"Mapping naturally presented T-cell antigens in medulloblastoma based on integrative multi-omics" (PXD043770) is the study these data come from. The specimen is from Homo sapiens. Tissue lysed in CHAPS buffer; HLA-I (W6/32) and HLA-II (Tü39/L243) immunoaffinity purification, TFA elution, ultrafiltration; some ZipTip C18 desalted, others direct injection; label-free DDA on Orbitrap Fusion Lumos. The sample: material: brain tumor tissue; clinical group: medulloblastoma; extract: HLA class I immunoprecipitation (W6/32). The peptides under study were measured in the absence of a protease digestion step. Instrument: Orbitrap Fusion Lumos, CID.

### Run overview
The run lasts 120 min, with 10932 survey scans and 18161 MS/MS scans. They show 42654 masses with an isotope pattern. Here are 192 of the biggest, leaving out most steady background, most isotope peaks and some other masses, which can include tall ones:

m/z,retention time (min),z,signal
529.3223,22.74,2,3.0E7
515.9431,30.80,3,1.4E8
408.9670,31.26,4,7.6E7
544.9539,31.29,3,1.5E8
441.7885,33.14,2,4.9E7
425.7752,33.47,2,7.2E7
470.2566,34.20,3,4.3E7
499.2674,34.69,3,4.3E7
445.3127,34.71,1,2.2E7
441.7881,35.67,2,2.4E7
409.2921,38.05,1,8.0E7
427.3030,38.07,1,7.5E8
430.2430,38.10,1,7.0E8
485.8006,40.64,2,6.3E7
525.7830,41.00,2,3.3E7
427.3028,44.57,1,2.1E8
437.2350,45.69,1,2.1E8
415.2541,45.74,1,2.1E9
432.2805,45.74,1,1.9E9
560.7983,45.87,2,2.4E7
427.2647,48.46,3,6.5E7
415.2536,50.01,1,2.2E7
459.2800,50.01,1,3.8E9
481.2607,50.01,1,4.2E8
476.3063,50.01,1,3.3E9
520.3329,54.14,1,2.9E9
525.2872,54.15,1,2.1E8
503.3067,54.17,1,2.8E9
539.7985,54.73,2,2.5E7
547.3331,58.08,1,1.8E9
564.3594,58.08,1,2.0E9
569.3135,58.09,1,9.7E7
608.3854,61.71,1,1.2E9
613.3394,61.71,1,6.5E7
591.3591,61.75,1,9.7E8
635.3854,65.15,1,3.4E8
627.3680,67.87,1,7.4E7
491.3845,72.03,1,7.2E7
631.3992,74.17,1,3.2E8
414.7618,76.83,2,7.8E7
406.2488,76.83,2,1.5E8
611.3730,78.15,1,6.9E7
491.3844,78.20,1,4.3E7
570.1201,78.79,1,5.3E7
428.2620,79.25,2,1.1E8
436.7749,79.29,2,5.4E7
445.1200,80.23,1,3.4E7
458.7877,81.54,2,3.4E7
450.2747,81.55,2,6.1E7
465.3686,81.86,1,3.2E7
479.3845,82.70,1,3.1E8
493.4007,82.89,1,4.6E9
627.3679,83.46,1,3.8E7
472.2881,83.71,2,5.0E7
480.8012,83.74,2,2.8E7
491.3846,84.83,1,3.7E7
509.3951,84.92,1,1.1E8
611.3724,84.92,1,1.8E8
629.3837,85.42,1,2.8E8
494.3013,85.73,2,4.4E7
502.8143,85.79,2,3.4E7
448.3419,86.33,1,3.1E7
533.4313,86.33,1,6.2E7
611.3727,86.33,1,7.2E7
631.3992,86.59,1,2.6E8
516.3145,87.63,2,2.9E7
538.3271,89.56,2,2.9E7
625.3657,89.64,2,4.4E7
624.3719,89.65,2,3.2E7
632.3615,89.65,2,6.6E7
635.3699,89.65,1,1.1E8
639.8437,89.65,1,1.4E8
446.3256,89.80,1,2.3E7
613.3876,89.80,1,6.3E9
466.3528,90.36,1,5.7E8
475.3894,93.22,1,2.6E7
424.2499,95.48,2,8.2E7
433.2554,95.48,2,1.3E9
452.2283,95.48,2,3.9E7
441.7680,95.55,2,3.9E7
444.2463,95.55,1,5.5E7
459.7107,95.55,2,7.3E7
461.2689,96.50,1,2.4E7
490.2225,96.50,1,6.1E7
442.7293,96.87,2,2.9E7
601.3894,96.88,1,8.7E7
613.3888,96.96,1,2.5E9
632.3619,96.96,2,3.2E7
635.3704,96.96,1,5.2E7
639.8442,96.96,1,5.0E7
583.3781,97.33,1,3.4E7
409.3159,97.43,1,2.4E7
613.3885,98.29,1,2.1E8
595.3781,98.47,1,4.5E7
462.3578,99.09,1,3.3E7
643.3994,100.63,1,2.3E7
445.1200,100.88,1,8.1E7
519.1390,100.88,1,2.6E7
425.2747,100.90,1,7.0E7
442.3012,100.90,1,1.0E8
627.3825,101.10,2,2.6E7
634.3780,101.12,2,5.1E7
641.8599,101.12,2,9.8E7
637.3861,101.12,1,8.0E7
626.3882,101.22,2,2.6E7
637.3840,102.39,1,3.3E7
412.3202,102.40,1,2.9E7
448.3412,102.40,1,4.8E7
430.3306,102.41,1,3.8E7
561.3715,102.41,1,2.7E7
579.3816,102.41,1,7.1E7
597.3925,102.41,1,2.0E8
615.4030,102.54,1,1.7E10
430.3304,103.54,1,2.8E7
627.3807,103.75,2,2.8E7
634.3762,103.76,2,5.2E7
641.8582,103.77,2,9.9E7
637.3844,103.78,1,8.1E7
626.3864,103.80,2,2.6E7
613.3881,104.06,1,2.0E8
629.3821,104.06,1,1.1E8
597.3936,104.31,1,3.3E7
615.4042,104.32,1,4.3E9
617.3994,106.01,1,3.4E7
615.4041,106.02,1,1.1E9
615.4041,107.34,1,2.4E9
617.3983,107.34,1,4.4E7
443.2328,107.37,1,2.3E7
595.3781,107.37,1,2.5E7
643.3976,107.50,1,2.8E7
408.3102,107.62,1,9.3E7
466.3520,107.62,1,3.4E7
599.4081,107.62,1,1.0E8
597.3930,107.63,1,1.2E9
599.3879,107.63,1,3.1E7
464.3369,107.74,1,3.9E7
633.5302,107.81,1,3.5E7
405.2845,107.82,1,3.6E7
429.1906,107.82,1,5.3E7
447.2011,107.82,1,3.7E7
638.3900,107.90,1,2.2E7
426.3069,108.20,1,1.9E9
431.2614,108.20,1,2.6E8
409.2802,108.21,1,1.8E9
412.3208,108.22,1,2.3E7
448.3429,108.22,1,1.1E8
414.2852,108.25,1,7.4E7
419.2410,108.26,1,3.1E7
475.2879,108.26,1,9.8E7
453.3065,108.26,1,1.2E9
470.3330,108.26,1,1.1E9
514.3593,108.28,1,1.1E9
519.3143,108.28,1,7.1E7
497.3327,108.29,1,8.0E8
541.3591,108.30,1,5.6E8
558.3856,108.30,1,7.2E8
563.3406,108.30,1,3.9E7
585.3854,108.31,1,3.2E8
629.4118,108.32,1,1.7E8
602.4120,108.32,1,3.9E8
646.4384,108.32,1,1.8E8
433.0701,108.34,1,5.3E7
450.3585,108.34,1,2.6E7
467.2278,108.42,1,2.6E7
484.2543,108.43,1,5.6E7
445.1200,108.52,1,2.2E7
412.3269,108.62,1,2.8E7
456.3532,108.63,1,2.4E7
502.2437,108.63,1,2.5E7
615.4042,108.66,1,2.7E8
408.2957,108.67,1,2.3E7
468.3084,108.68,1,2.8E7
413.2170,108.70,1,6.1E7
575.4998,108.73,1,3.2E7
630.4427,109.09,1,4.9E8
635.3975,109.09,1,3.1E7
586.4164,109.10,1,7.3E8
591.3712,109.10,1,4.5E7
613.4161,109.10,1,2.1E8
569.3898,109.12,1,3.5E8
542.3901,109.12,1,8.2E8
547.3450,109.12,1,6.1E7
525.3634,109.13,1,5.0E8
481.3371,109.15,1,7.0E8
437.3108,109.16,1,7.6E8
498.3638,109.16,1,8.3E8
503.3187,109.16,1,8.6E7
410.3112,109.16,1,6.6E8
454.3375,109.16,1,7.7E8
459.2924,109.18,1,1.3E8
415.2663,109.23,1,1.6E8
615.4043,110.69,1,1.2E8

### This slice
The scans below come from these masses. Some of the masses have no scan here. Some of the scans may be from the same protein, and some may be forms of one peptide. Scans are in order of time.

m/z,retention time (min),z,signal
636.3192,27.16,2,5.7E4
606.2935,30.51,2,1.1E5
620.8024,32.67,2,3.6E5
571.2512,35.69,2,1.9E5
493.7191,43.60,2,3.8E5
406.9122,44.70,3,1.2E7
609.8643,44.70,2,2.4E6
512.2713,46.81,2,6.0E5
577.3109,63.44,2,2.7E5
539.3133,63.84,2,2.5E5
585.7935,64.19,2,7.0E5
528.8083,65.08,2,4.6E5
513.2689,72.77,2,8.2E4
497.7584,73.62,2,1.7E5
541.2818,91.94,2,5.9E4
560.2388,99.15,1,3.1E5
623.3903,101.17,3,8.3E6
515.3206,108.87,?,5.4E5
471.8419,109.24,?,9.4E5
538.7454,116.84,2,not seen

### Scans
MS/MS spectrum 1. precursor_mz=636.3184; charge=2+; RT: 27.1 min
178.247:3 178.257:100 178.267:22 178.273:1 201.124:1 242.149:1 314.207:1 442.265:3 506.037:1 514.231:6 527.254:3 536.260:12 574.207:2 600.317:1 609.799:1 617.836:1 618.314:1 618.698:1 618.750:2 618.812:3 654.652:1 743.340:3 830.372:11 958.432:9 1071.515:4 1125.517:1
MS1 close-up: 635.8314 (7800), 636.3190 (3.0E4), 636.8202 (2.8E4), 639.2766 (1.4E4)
Proposed peptides:
1) TVIQSTQGM(+15.99)YK - 99%
Source protein: Glucose 1,6-bisphosphate synthase (PGM2L1, Q6PCE3)
Identified fragments: 201.12 = b2, 314.21 = b3, 442.27 = b4, 514.23 = y4, 527.25 = y9-18^2+, 536.26 = y9^2+, 743.34 = y6, 830.37 = y7, 958.43 = y8, 1071.52 = y9, 1125.52 = b10

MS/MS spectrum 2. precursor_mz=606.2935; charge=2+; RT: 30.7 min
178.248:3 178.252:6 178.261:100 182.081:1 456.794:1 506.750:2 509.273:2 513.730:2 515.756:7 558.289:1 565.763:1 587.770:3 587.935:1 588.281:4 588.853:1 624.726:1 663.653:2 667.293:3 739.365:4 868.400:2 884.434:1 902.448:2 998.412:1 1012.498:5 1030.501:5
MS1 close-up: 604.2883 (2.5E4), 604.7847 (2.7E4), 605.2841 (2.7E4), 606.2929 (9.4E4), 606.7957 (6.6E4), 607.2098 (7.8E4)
Proposed peptides:
1) ETLETEKAQY - 99%
Source protein: Alpha-centractin (ACTR1A, P61163)
Identified fragments: 182.08 = y1, 506.75 = b9-18^2+, 509.27 = y4, 515.76 = b9^2+, 739.37 = y6, 868.40 = y7, 884.43 = b8-18, 902.45 = b8, 1012.50 = b9-18, 1030.50 = b9

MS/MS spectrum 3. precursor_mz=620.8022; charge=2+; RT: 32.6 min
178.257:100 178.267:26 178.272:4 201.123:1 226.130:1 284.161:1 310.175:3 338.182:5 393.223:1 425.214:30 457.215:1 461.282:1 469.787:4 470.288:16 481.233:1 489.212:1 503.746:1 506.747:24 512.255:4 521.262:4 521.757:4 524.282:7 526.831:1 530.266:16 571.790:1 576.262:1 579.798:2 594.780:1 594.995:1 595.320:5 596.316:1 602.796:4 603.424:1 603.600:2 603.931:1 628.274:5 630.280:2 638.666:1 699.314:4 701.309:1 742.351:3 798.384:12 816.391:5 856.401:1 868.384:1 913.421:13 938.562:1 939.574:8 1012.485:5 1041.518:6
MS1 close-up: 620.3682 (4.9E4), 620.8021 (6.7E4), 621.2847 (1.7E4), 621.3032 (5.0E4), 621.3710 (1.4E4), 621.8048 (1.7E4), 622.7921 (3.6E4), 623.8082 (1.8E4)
Proposed peptides:
1) EVVGNM(+15.99)AVSRY - 99%
Source protein: Actin-binding protein IPP (IPP, Q9Y573)
Identified fragments: 201.12 = a2, 310.18 = b3-18, 338.18 = y2, 425.21 = y3, 457.22 = y8^2+, 506.75 = y9^2+, 521.26 = b10-18^2+, 521.76 = b10-17^2+, 524.28 = y4, 530.27 = b10^2+, 595.32 = y5, 628.27 = b6-18, 699.31 = b7-18, 742.35 = y6, 798.38 = b8-18, 816.39 = b8, 856.40 = y7, 913.42 = y8, 1012.49 = y9, 1041.52 = b10-18

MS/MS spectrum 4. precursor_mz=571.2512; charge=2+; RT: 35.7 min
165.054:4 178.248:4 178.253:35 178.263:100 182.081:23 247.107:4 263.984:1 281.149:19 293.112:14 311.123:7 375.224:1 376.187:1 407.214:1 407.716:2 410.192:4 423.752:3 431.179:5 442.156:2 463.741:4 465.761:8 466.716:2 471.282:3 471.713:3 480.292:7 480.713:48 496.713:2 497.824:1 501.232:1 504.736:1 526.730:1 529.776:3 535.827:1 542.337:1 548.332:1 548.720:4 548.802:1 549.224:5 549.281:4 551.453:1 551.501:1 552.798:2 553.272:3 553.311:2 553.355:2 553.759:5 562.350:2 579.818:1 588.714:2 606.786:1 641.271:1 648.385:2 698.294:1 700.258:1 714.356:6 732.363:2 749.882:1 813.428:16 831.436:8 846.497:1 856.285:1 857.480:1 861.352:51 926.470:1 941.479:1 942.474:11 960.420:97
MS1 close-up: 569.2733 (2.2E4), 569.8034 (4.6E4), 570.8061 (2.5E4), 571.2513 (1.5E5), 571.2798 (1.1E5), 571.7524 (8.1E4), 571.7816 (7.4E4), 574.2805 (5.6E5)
Proposed peptides:
1) HPYNEGYVY - 98%
Source protein: ETS translocation variant 1 (ETV1, P50549)
Identified fragments: 182.08 = y1, 281.15 = y2, 431.18 = b7^2+, 471.71 = b8-18^2+, 480.71 = b8^2+, 501.23 = y4, 641.27 = b5, 698.29 = b6, 861.35 = b7, 960.42 = b8

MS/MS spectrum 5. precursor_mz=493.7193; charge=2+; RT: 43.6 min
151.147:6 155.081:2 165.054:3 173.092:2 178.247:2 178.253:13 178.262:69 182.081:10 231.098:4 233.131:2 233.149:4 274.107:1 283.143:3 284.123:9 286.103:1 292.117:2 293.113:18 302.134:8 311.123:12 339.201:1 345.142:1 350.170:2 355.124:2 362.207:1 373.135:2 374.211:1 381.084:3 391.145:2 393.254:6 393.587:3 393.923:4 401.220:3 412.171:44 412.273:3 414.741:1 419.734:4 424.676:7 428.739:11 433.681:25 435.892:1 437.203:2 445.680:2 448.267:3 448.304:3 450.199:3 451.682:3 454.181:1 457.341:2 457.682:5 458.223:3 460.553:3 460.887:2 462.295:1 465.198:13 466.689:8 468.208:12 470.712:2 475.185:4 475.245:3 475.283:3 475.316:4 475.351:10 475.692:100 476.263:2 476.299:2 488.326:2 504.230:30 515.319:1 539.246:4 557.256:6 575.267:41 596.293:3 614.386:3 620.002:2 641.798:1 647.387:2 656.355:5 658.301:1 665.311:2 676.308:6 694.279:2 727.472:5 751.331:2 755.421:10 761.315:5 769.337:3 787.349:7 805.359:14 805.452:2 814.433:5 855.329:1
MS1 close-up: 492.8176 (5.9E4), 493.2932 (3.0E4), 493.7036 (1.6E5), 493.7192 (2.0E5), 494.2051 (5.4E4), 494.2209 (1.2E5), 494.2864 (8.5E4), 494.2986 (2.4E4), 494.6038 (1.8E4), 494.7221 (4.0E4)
Proposed peptides:
1) DSTSIATEY - 99%
Source protein: Centrosome-associated protein 350 (CEP350, Q5VT06)
Identified fragments: 182.08 = y1, 284.12 = ATE-18 internal, 286.10 = b3-18, 293.11 = y2-18, 302.13 = ATE internal, 311.12 = y2, 373.14 = b4-18, 391.15 = b4, 412.17 = y3, 465.20 = y4-18, 504.23 = b5, 557.26 = b6-18, 575.27 = b6, 596.29 = y5, 658.30 = b7-18, 665.31 = y6-18, 676.31 = b7, 787.35 = b8-18, 805.36 = b8

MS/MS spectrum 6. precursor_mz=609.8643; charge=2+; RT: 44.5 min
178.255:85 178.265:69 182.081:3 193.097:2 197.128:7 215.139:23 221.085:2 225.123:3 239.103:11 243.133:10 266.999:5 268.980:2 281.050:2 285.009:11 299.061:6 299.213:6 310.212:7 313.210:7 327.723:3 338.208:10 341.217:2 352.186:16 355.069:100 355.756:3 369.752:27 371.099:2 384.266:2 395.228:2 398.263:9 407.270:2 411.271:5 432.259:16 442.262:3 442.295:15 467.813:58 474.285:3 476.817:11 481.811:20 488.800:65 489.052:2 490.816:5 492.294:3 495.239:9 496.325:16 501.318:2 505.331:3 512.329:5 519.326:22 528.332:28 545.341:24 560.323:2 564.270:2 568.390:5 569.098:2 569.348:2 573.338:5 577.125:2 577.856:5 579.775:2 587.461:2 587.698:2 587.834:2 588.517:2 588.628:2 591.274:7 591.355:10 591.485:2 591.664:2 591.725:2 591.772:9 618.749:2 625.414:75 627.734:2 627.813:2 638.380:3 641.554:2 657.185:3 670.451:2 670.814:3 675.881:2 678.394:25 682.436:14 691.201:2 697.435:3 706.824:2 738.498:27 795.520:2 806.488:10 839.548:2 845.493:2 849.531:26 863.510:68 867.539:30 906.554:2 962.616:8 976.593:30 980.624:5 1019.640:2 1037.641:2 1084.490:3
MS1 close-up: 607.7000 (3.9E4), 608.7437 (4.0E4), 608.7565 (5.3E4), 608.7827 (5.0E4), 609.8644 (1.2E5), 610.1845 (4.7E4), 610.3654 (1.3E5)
Proposed peptides:
1) EIIGKRGIIGY - 99%
Source protein: ATP synthase F(0) complex subunit g, mitochondrial (ATP5MG, O75964)
Identified fragments: 182.08 = y1, 215.14 = a2, 225.12 = b2-18, 239.10 = y2, 243.13 = b2, 338.21 = b3-18, 341.22 = GIIG internal, 352.19 = y3, 395.23 = b4-18, 432.26 = y8^2+, 481.81 = b9-18^2+, 488.80 = y9^2+, 490.82 = b9^2+, 519.33 = b10^2+, 545.34 = y10^2+, 678.39 = y6, 697.44 = b6, 806.49 = y7, 839.55 = a8, 849.53 = b8-18, 863.51 = y8, 867.54 = b8, 962.62 = b9-18, 976.59 = y9, 980.62 = b9, 1019.64 = b10-18, 1037.64 = b10

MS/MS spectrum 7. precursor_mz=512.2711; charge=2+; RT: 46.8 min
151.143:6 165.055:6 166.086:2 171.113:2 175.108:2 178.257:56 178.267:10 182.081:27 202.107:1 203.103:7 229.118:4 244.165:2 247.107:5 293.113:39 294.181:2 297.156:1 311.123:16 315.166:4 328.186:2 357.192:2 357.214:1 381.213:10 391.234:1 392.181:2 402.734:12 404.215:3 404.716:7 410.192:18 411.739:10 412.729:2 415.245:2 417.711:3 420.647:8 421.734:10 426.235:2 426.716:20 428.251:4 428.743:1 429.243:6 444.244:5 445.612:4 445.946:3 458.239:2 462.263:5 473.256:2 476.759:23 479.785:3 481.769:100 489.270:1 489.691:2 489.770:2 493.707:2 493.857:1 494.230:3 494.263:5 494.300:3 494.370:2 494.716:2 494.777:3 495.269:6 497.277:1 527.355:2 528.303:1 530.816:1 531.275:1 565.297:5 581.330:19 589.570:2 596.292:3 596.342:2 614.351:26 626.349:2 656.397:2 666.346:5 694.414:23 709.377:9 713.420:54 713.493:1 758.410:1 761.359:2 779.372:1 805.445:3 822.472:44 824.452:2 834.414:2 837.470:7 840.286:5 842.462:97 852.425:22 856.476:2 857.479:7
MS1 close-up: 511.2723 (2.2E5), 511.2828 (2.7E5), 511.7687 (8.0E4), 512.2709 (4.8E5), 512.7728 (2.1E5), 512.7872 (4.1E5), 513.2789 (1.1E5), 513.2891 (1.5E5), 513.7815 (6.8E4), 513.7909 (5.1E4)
Proposed peptides:
1) DAKLSVVEY - 99%
Source protein: Cleavage and polyadenylation specificity factor subunit 1 (CPSF1, Q10570)
Identified fragments: 182.08 = y1, 293.11 = y2-18, 297.16 = b3-18, 311.12 = y2, 315.17 = b3, 328.19 = VVE internal, 357.21 = b7^2+, 392.18 = y3-18, 410.19 = y3, 412.73 = b8-18^2+, 421.73 = b8^2+, 428.25 = b4, 596.29 = y5, 596.34 = b6-18, 614.35 = b6, 709.38 = y6, 713.42 = b7, 824.45 = b8-18, 837.47 = y7, 842.46 = b8
Likely interfering peptide: TTQLSLSFK (2+, m/z 512.79): 203.10 = b2, 294.18 = y2, 381.21 = y3, 444.24 = b4, 494.30 = y4, 531.28 = b5, 581.33 = y5, 694.41 = y6, 822.47 = y7

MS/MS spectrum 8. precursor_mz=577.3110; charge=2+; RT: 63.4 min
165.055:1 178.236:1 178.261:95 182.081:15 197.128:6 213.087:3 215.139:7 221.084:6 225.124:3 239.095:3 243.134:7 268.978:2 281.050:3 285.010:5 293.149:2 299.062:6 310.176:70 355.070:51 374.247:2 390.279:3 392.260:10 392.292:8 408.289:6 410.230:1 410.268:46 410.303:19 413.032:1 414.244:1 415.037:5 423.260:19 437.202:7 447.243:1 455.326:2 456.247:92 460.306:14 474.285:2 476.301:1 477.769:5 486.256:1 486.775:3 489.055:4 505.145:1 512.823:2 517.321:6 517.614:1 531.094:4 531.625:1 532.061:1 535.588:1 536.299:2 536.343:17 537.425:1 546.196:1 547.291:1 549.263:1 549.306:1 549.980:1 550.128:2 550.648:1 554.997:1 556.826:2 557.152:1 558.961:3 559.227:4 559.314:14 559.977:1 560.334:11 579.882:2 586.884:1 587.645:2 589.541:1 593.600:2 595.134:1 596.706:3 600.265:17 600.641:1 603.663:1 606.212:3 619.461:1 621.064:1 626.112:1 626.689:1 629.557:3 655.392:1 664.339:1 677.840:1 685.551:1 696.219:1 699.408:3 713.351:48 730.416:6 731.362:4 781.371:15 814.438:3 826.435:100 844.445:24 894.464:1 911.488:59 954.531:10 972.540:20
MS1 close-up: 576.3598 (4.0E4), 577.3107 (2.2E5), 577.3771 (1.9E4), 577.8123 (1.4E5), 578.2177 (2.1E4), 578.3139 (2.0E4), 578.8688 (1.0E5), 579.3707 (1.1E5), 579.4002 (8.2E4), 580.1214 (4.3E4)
Proposed peptides:
1) ELPDYLIKY - 99%
Source protein: RNA polymerase II elongation factor ELL2 (ELL2, O00472)
Identified fragments: 182.08 = y1, 213.09 = PD internal, 215.14 = a2, 225.12 = b2-18, 243.13 = b2, 293.15 = y2-17, 310.18 = y2, 423.26 = y3, 437.20 = b4-18, 447.24 = y7-18^2+, 456.25 = y7^2+, 477.77 = b8-18^2+, 486.78 = b8^2+, 536.34 = y4, 600.27 = b5-18, 699.41 = y5, 713.35 = b6-18, 730.42 = PDYLIK internal, 731.36 = b6, 814.44 = y6, 826.44 = b7-18, 844.45 = b7, 894.46 = y7-17, 911.49 = y7, 954.53 = b8-18, 972.54 = b8

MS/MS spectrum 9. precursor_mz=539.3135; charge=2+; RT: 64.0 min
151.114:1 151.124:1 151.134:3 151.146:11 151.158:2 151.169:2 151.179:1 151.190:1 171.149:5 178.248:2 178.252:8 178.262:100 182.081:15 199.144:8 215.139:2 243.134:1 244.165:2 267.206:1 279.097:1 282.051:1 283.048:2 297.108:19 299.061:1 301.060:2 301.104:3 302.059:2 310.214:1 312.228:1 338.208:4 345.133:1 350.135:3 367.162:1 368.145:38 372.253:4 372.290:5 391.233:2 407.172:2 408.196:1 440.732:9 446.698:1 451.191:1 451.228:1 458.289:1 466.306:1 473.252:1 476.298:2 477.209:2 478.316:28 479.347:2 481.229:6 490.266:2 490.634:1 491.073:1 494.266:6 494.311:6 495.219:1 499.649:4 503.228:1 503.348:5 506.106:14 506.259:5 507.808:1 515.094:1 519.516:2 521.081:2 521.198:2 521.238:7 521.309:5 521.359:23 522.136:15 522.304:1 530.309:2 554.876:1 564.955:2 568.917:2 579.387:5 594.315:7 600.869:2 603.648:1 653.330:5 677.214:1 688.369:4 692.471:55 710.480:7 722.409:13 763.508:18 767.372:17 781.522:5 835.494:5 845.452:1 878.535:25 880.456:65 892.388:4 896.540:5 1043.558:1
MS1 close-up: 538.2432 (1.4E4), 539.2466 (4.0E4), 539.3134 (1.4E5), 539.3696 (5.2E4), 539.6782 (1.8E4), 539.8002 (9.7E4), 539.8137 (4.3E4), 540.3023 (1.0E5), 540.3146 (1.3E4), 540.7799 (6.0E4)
Proposed peptides:
1) EIIKLIADY - 99%
Source protein: Tigger transposable element-derived protein 6 (TIGD6, Q17RP2)
Identified fragments: 182.08 = y1, 215.14 = a2, 243.13 = b2, 279.10 = y2-18, 297.11 = y2, 338.21 = b3-18, 350.14 = y3-18, 368.15 = y3, 466.31 = b4-18, 481.23 = y4, 530.31 = precursor-18^2+, 579.39 = b5-18, 594.32 = y5, 692.47 = b6-18, 710.48 = b6, 722.41 = y6, 763.51 = b7-18, 781.52 = b7, 835.49 = y7, 878.54 = b8-18, 896.54 = b8

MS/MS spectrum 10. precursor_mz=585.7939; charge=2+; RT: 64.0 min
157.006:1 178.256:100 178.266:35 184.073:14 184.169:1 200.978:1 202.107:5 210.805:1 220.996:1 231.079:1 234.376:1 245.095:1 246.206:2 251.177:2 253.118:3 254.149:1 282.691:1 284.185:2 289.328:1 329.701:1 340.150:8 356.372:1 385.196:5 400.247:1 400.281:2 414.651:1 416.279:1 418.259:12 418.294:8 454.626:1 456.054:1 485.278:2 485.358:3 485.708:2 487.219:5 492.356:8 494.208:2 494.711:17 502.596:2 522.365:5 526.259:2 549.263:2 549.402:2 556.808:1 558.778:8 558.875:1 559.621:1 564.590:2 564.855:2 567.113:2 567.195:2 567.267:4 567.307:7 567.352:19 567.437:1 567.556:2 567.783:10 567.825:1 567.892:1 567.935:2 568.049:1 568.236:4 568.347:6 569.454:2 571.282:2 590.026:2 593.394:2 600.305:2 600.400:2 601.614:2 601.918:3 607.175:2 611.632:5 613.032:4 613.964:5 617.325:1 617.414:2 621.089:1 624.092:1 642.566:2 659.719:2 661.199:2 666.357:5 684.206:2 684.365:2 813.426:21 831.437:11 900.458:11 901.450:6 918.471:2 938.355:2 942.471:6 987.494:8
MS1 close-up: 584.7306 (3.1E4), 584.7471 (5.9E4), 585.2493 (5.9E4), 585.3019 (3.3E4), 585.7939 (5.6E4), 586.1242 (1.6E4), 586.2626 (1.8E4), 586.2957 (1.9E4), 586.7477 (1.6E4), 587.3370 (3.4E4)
Proposed peptides:
1) EVADRLFSSF - 99%
Source protein: Transmembrane anterior posterior transformation protein 1 homolog (TAPT1, Q6NXT6)
Identified fragments: 253.12 = y2, 340.15 = y3, 487.22 = y4, 571.28 = b5, 600.31 = y5, 666.36 = b6-18, 684.37 = b6, 813.43 = b7-18, 831.44 = b7, 900.46 = b8-18, 901.45 = b8-17, 918.47 = b8, 942.47 = y8, 987.49 = b9-18

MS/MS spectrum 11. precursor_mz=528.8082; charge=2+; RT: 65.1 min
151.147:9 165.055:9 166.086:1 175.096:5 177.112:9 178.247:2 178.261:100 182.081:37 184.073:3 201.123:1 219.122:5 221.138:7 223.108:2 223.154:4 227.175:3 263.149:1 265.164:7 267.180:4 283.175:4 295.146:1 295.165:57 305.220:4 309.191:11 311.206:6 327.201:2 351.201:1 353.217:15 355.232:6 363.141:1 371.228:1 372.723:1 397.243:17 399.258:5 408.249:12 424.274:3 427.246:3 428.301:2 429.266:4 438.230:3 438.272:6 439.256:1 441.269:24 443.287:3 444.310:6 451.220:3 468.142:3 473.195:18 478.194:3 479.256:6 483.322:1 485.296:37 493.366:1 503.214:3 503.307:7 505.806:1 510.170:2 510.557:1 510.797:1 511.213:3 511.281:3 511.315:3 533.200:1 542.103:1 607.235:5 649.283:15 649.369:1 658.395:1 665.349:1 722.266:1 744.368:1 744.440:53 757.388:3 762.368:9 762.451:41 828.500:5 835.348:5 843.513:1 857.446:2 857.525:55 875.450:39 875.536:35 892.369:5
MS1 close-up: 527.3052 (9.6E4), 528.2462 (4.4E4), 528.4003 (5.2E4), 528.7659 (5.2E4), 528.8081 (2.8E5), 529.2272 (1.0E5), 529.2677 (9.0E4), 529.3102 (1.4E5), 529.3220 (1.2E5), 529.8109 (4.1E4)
Proposed peptides:
1) EVAVHLILY - 99%
Source protein: Mitotic spindle assembly checkpoint protein MAD2B (MAD2L2, Q9UI95)
Identified fragments: 182.08 = y1, 201.12 = a2, 295.17 = y2, 372.72 = b7-18^2+, 408.25 = y3, 429.27 = b8-18^2+, 438.27 = b8^2+, 649.37 = b6, 658.40 = y5, 744.44 = b7-18, 762.45 = b7, 828.50 = y7, 857.53 = b8-18, 875.54 = b8
Likely interfering peptide: DAYQEDLGF (2+, m/z 529.23): 166.09 = y1, 223.11 = y2, 451.22 = y4, 478.19 = b4, 607.24 = b5, 722.27 = b6, 835.35 = b7, 892.37 = b8

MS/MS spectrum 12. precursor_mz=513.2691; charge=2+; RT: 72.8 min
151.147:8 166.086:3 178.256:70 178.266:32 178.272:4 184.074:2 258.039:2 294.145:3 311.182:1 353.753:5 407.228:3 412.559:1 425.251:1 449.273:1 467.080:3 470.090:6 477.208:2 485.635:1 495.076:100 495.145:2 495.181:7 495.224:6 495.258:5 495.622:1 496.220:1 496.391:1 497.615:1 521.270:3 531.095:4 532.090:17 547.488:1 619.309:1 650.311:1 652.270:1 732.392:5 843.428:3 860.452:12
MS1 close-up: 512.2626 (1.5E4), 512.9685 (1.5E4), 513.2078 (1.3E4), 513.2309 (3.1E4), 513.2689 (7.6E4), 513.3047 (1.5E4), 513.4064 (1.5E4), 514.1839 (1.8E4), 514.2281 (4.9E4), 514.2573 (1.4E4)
Proposed peptides:
1) YLVENIGAF - 90%
Source protein: Chondroitin sulfate proteoglycan 5 (CSPG5, O95196)
Identified fragments: 166.09 = y1, 294.15 = y3, 407.23 = y4, 521.27 = y5, 619.31 = b5, 650.31 = y6, 732.39 = b6, 843.43 = b8-17, 860.45 = b8

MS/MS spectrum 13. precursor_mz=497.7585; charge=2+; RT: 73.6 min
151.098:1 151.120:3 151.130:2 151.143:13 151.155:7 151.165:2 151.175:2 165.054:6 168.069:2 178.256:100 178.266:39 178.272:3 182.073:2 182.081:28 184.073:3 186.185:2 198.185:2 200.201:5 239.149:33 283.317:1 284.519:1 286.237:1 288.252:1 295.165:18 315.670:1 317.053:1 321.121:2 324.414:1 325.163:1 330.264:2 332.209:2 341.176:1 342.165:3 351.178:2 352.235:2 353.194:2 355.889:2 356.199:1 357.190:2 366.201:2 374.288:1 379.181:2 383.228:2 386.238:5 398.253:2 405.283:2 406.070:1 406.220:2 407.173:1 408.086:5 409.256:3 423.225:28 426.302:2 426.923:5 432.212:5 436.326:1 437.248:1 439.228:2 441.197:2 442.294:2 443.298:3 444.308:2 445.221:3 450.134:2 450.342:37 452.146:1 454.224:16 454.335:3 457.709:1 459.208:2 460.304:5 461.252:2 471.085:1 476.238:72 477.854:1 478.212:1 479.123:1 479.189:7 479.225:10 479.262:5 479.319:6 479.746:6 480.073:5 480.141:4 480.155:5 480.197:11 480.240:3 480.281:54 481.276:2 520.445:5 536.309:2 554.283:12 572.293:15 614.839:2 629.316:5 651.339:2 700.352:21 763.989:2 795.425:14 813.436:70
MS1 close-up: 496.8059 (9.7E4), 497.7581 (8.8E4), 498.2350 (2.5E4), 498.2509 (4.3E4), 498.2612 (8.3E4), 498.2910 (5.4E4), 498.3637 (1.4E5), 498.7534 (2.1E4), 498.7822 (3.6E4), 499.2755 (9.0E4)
Proposed peptides:
1) ETIDLGALY - 99%
Source protein: Pleckstrin (PLEK, P08567)
Identified fragments: 182.08 = y1, 295.17 = y2, 366.20 = y3, 423.23 = y4, 441.20 = b4-18, 459.21 = b4, 536.31 = y5, 554.28 = b5-18, 572.29 = b5, 629.32 = b6, 651.34 = y6, 700.35 = b7, 795.43 = b8-18, 813.44 = b8

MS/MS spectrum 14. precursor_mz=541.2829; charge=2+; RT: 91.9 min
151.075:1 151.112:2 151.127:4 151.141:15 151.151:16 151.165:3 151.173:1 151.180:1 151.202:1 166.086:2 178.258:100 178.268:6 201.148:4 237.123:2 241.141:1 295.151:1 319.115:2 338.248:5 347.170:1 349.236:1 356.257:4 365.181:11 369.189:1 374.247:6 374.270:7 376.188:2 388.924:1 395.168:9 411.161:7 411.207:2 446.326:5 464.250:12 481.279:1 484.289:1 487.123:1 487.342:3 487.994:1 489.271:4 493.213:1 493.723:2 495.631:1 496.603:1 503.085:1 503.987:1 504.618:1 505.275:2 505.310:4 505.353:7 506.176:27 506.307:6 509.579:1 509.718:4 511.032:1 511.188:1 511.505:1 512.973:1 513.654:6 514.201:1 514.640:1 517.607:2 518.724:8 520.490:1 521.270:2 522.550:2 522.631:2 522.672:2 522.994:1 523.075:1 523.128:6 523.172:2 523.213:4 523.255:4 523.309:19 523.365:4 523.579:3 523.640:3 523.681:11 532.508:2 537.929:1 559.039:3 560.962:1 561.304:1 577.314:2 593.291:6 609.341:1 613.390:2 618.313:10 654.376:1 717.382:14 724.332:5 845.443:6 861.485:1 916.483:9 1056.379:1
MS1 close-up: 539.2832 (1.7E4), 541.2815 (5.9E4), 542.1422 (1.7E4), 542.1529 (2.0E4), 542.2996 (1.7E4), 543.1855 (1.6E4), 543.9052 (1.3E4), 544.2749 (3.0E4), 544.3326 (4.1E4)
Proposed peptides:
1) DLFIEVQAF - 99%
Source protein: CCR4-NOT transcription complex subunit 11 (CNOT11, Q9UKZ1)
Identified fragments: 166.09 = y1, 237.12 = y2, 347.17 = y3-18, 365.18 = y3, 376.19 = b3, 464.25 = y4, 489.27 = b4, 593.29 = y5, 618.31 = b5, 717.38 = b6, 845.44 = b7, 916.48 = b8

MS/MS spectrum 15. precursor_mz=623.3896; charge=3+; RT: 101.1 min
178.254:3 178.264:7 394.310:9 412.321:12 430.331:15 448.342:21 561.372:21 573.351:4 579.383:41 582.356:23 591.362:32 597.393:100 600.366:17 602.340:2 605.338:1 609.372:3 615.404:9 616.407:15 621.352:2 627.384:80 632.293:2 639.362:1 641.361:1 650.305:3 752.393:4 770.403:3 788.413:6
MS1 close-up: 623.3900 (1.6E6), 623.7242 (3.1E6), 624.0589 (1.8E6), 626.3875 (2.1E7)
Proposed peptides: unknown

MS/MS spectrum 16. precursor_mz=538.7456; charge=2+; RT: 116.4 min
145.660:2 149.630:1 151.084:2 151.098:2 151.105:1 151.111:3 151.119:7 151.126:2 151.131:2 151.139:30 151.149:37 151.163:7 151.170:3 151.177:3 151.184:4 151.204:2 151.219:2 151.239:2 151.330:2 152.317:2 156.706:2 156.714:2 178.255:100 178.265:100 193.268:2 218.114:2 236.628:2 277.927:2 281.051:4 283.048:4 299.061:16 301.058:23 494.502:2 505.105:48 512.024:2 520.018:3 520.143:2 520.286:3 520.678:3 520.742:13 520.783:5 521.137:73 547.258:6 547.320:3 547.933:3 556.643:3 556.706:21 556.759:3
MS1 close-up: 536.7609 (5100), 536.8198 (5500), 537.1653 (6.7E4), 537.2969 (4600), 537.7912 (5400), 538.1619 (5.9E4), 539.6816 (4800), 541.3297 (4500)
Proposed peptides: no reliable match

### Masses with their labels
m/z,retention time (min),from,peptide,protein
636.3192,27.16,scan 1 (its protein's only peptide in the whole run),TVIQSTQGM(+15.99)YK,PGM2L1 (rests on one peptide)
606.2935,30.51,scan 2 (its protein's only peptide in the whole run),ETLETEKAQY,ACTR1A (rests on one peptide)
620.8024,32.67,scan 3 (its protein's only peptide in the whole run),EVVGNM(+15.99)AVSRY,IPP (rests on one peptide)
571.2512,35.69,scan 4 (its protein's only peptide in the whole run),HPYNEGYVY,ETV1 (rests on one peptide)
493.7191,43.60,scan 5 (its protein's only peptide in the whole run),DSTSIATEY,CEP350 (rests on one peptide)
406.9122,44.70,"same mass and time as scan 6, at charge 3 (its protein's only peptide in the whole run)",EIIGKRGIIGY,ATP5MG (rests on one peptide)
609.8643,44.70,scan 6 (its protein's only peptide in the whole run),EIIGKRGIIGY,ATP5MG (rests on one peptide)
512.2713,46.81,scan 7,DAKLSVVEY,CPSF1
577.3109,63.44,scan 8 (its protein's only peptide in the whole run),ELPDYLIKY,ELL2 (rests on one peptide)
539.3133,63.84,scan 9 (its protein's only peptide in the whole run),EIIKLIADY,TIGD6 (rests on one peptide)
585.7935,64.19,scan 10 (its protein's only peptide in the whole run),EVADRLFSSF,TAPT1 (rests on one peptide)
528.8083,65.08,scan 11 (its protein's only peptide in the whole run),EVAVHLILY,MAD2L2 (rests on one peptide)
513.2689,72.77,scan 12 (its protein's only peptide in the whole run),YLVENIGAF,CSPG5 (rests on one peptide)
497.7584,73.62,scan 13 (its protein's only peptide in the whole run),ETIDLGALY,PLEK (rests on one peptide)
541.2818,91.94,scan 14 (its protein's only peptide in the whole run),DLFIEVQAF,CNOT11 (rests on one peptide)
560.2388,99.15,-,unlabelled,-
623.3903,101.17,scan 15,unlabelled,-
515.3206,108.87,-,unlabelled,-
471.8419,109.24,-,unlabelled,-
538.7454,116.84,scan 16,unlabelled,-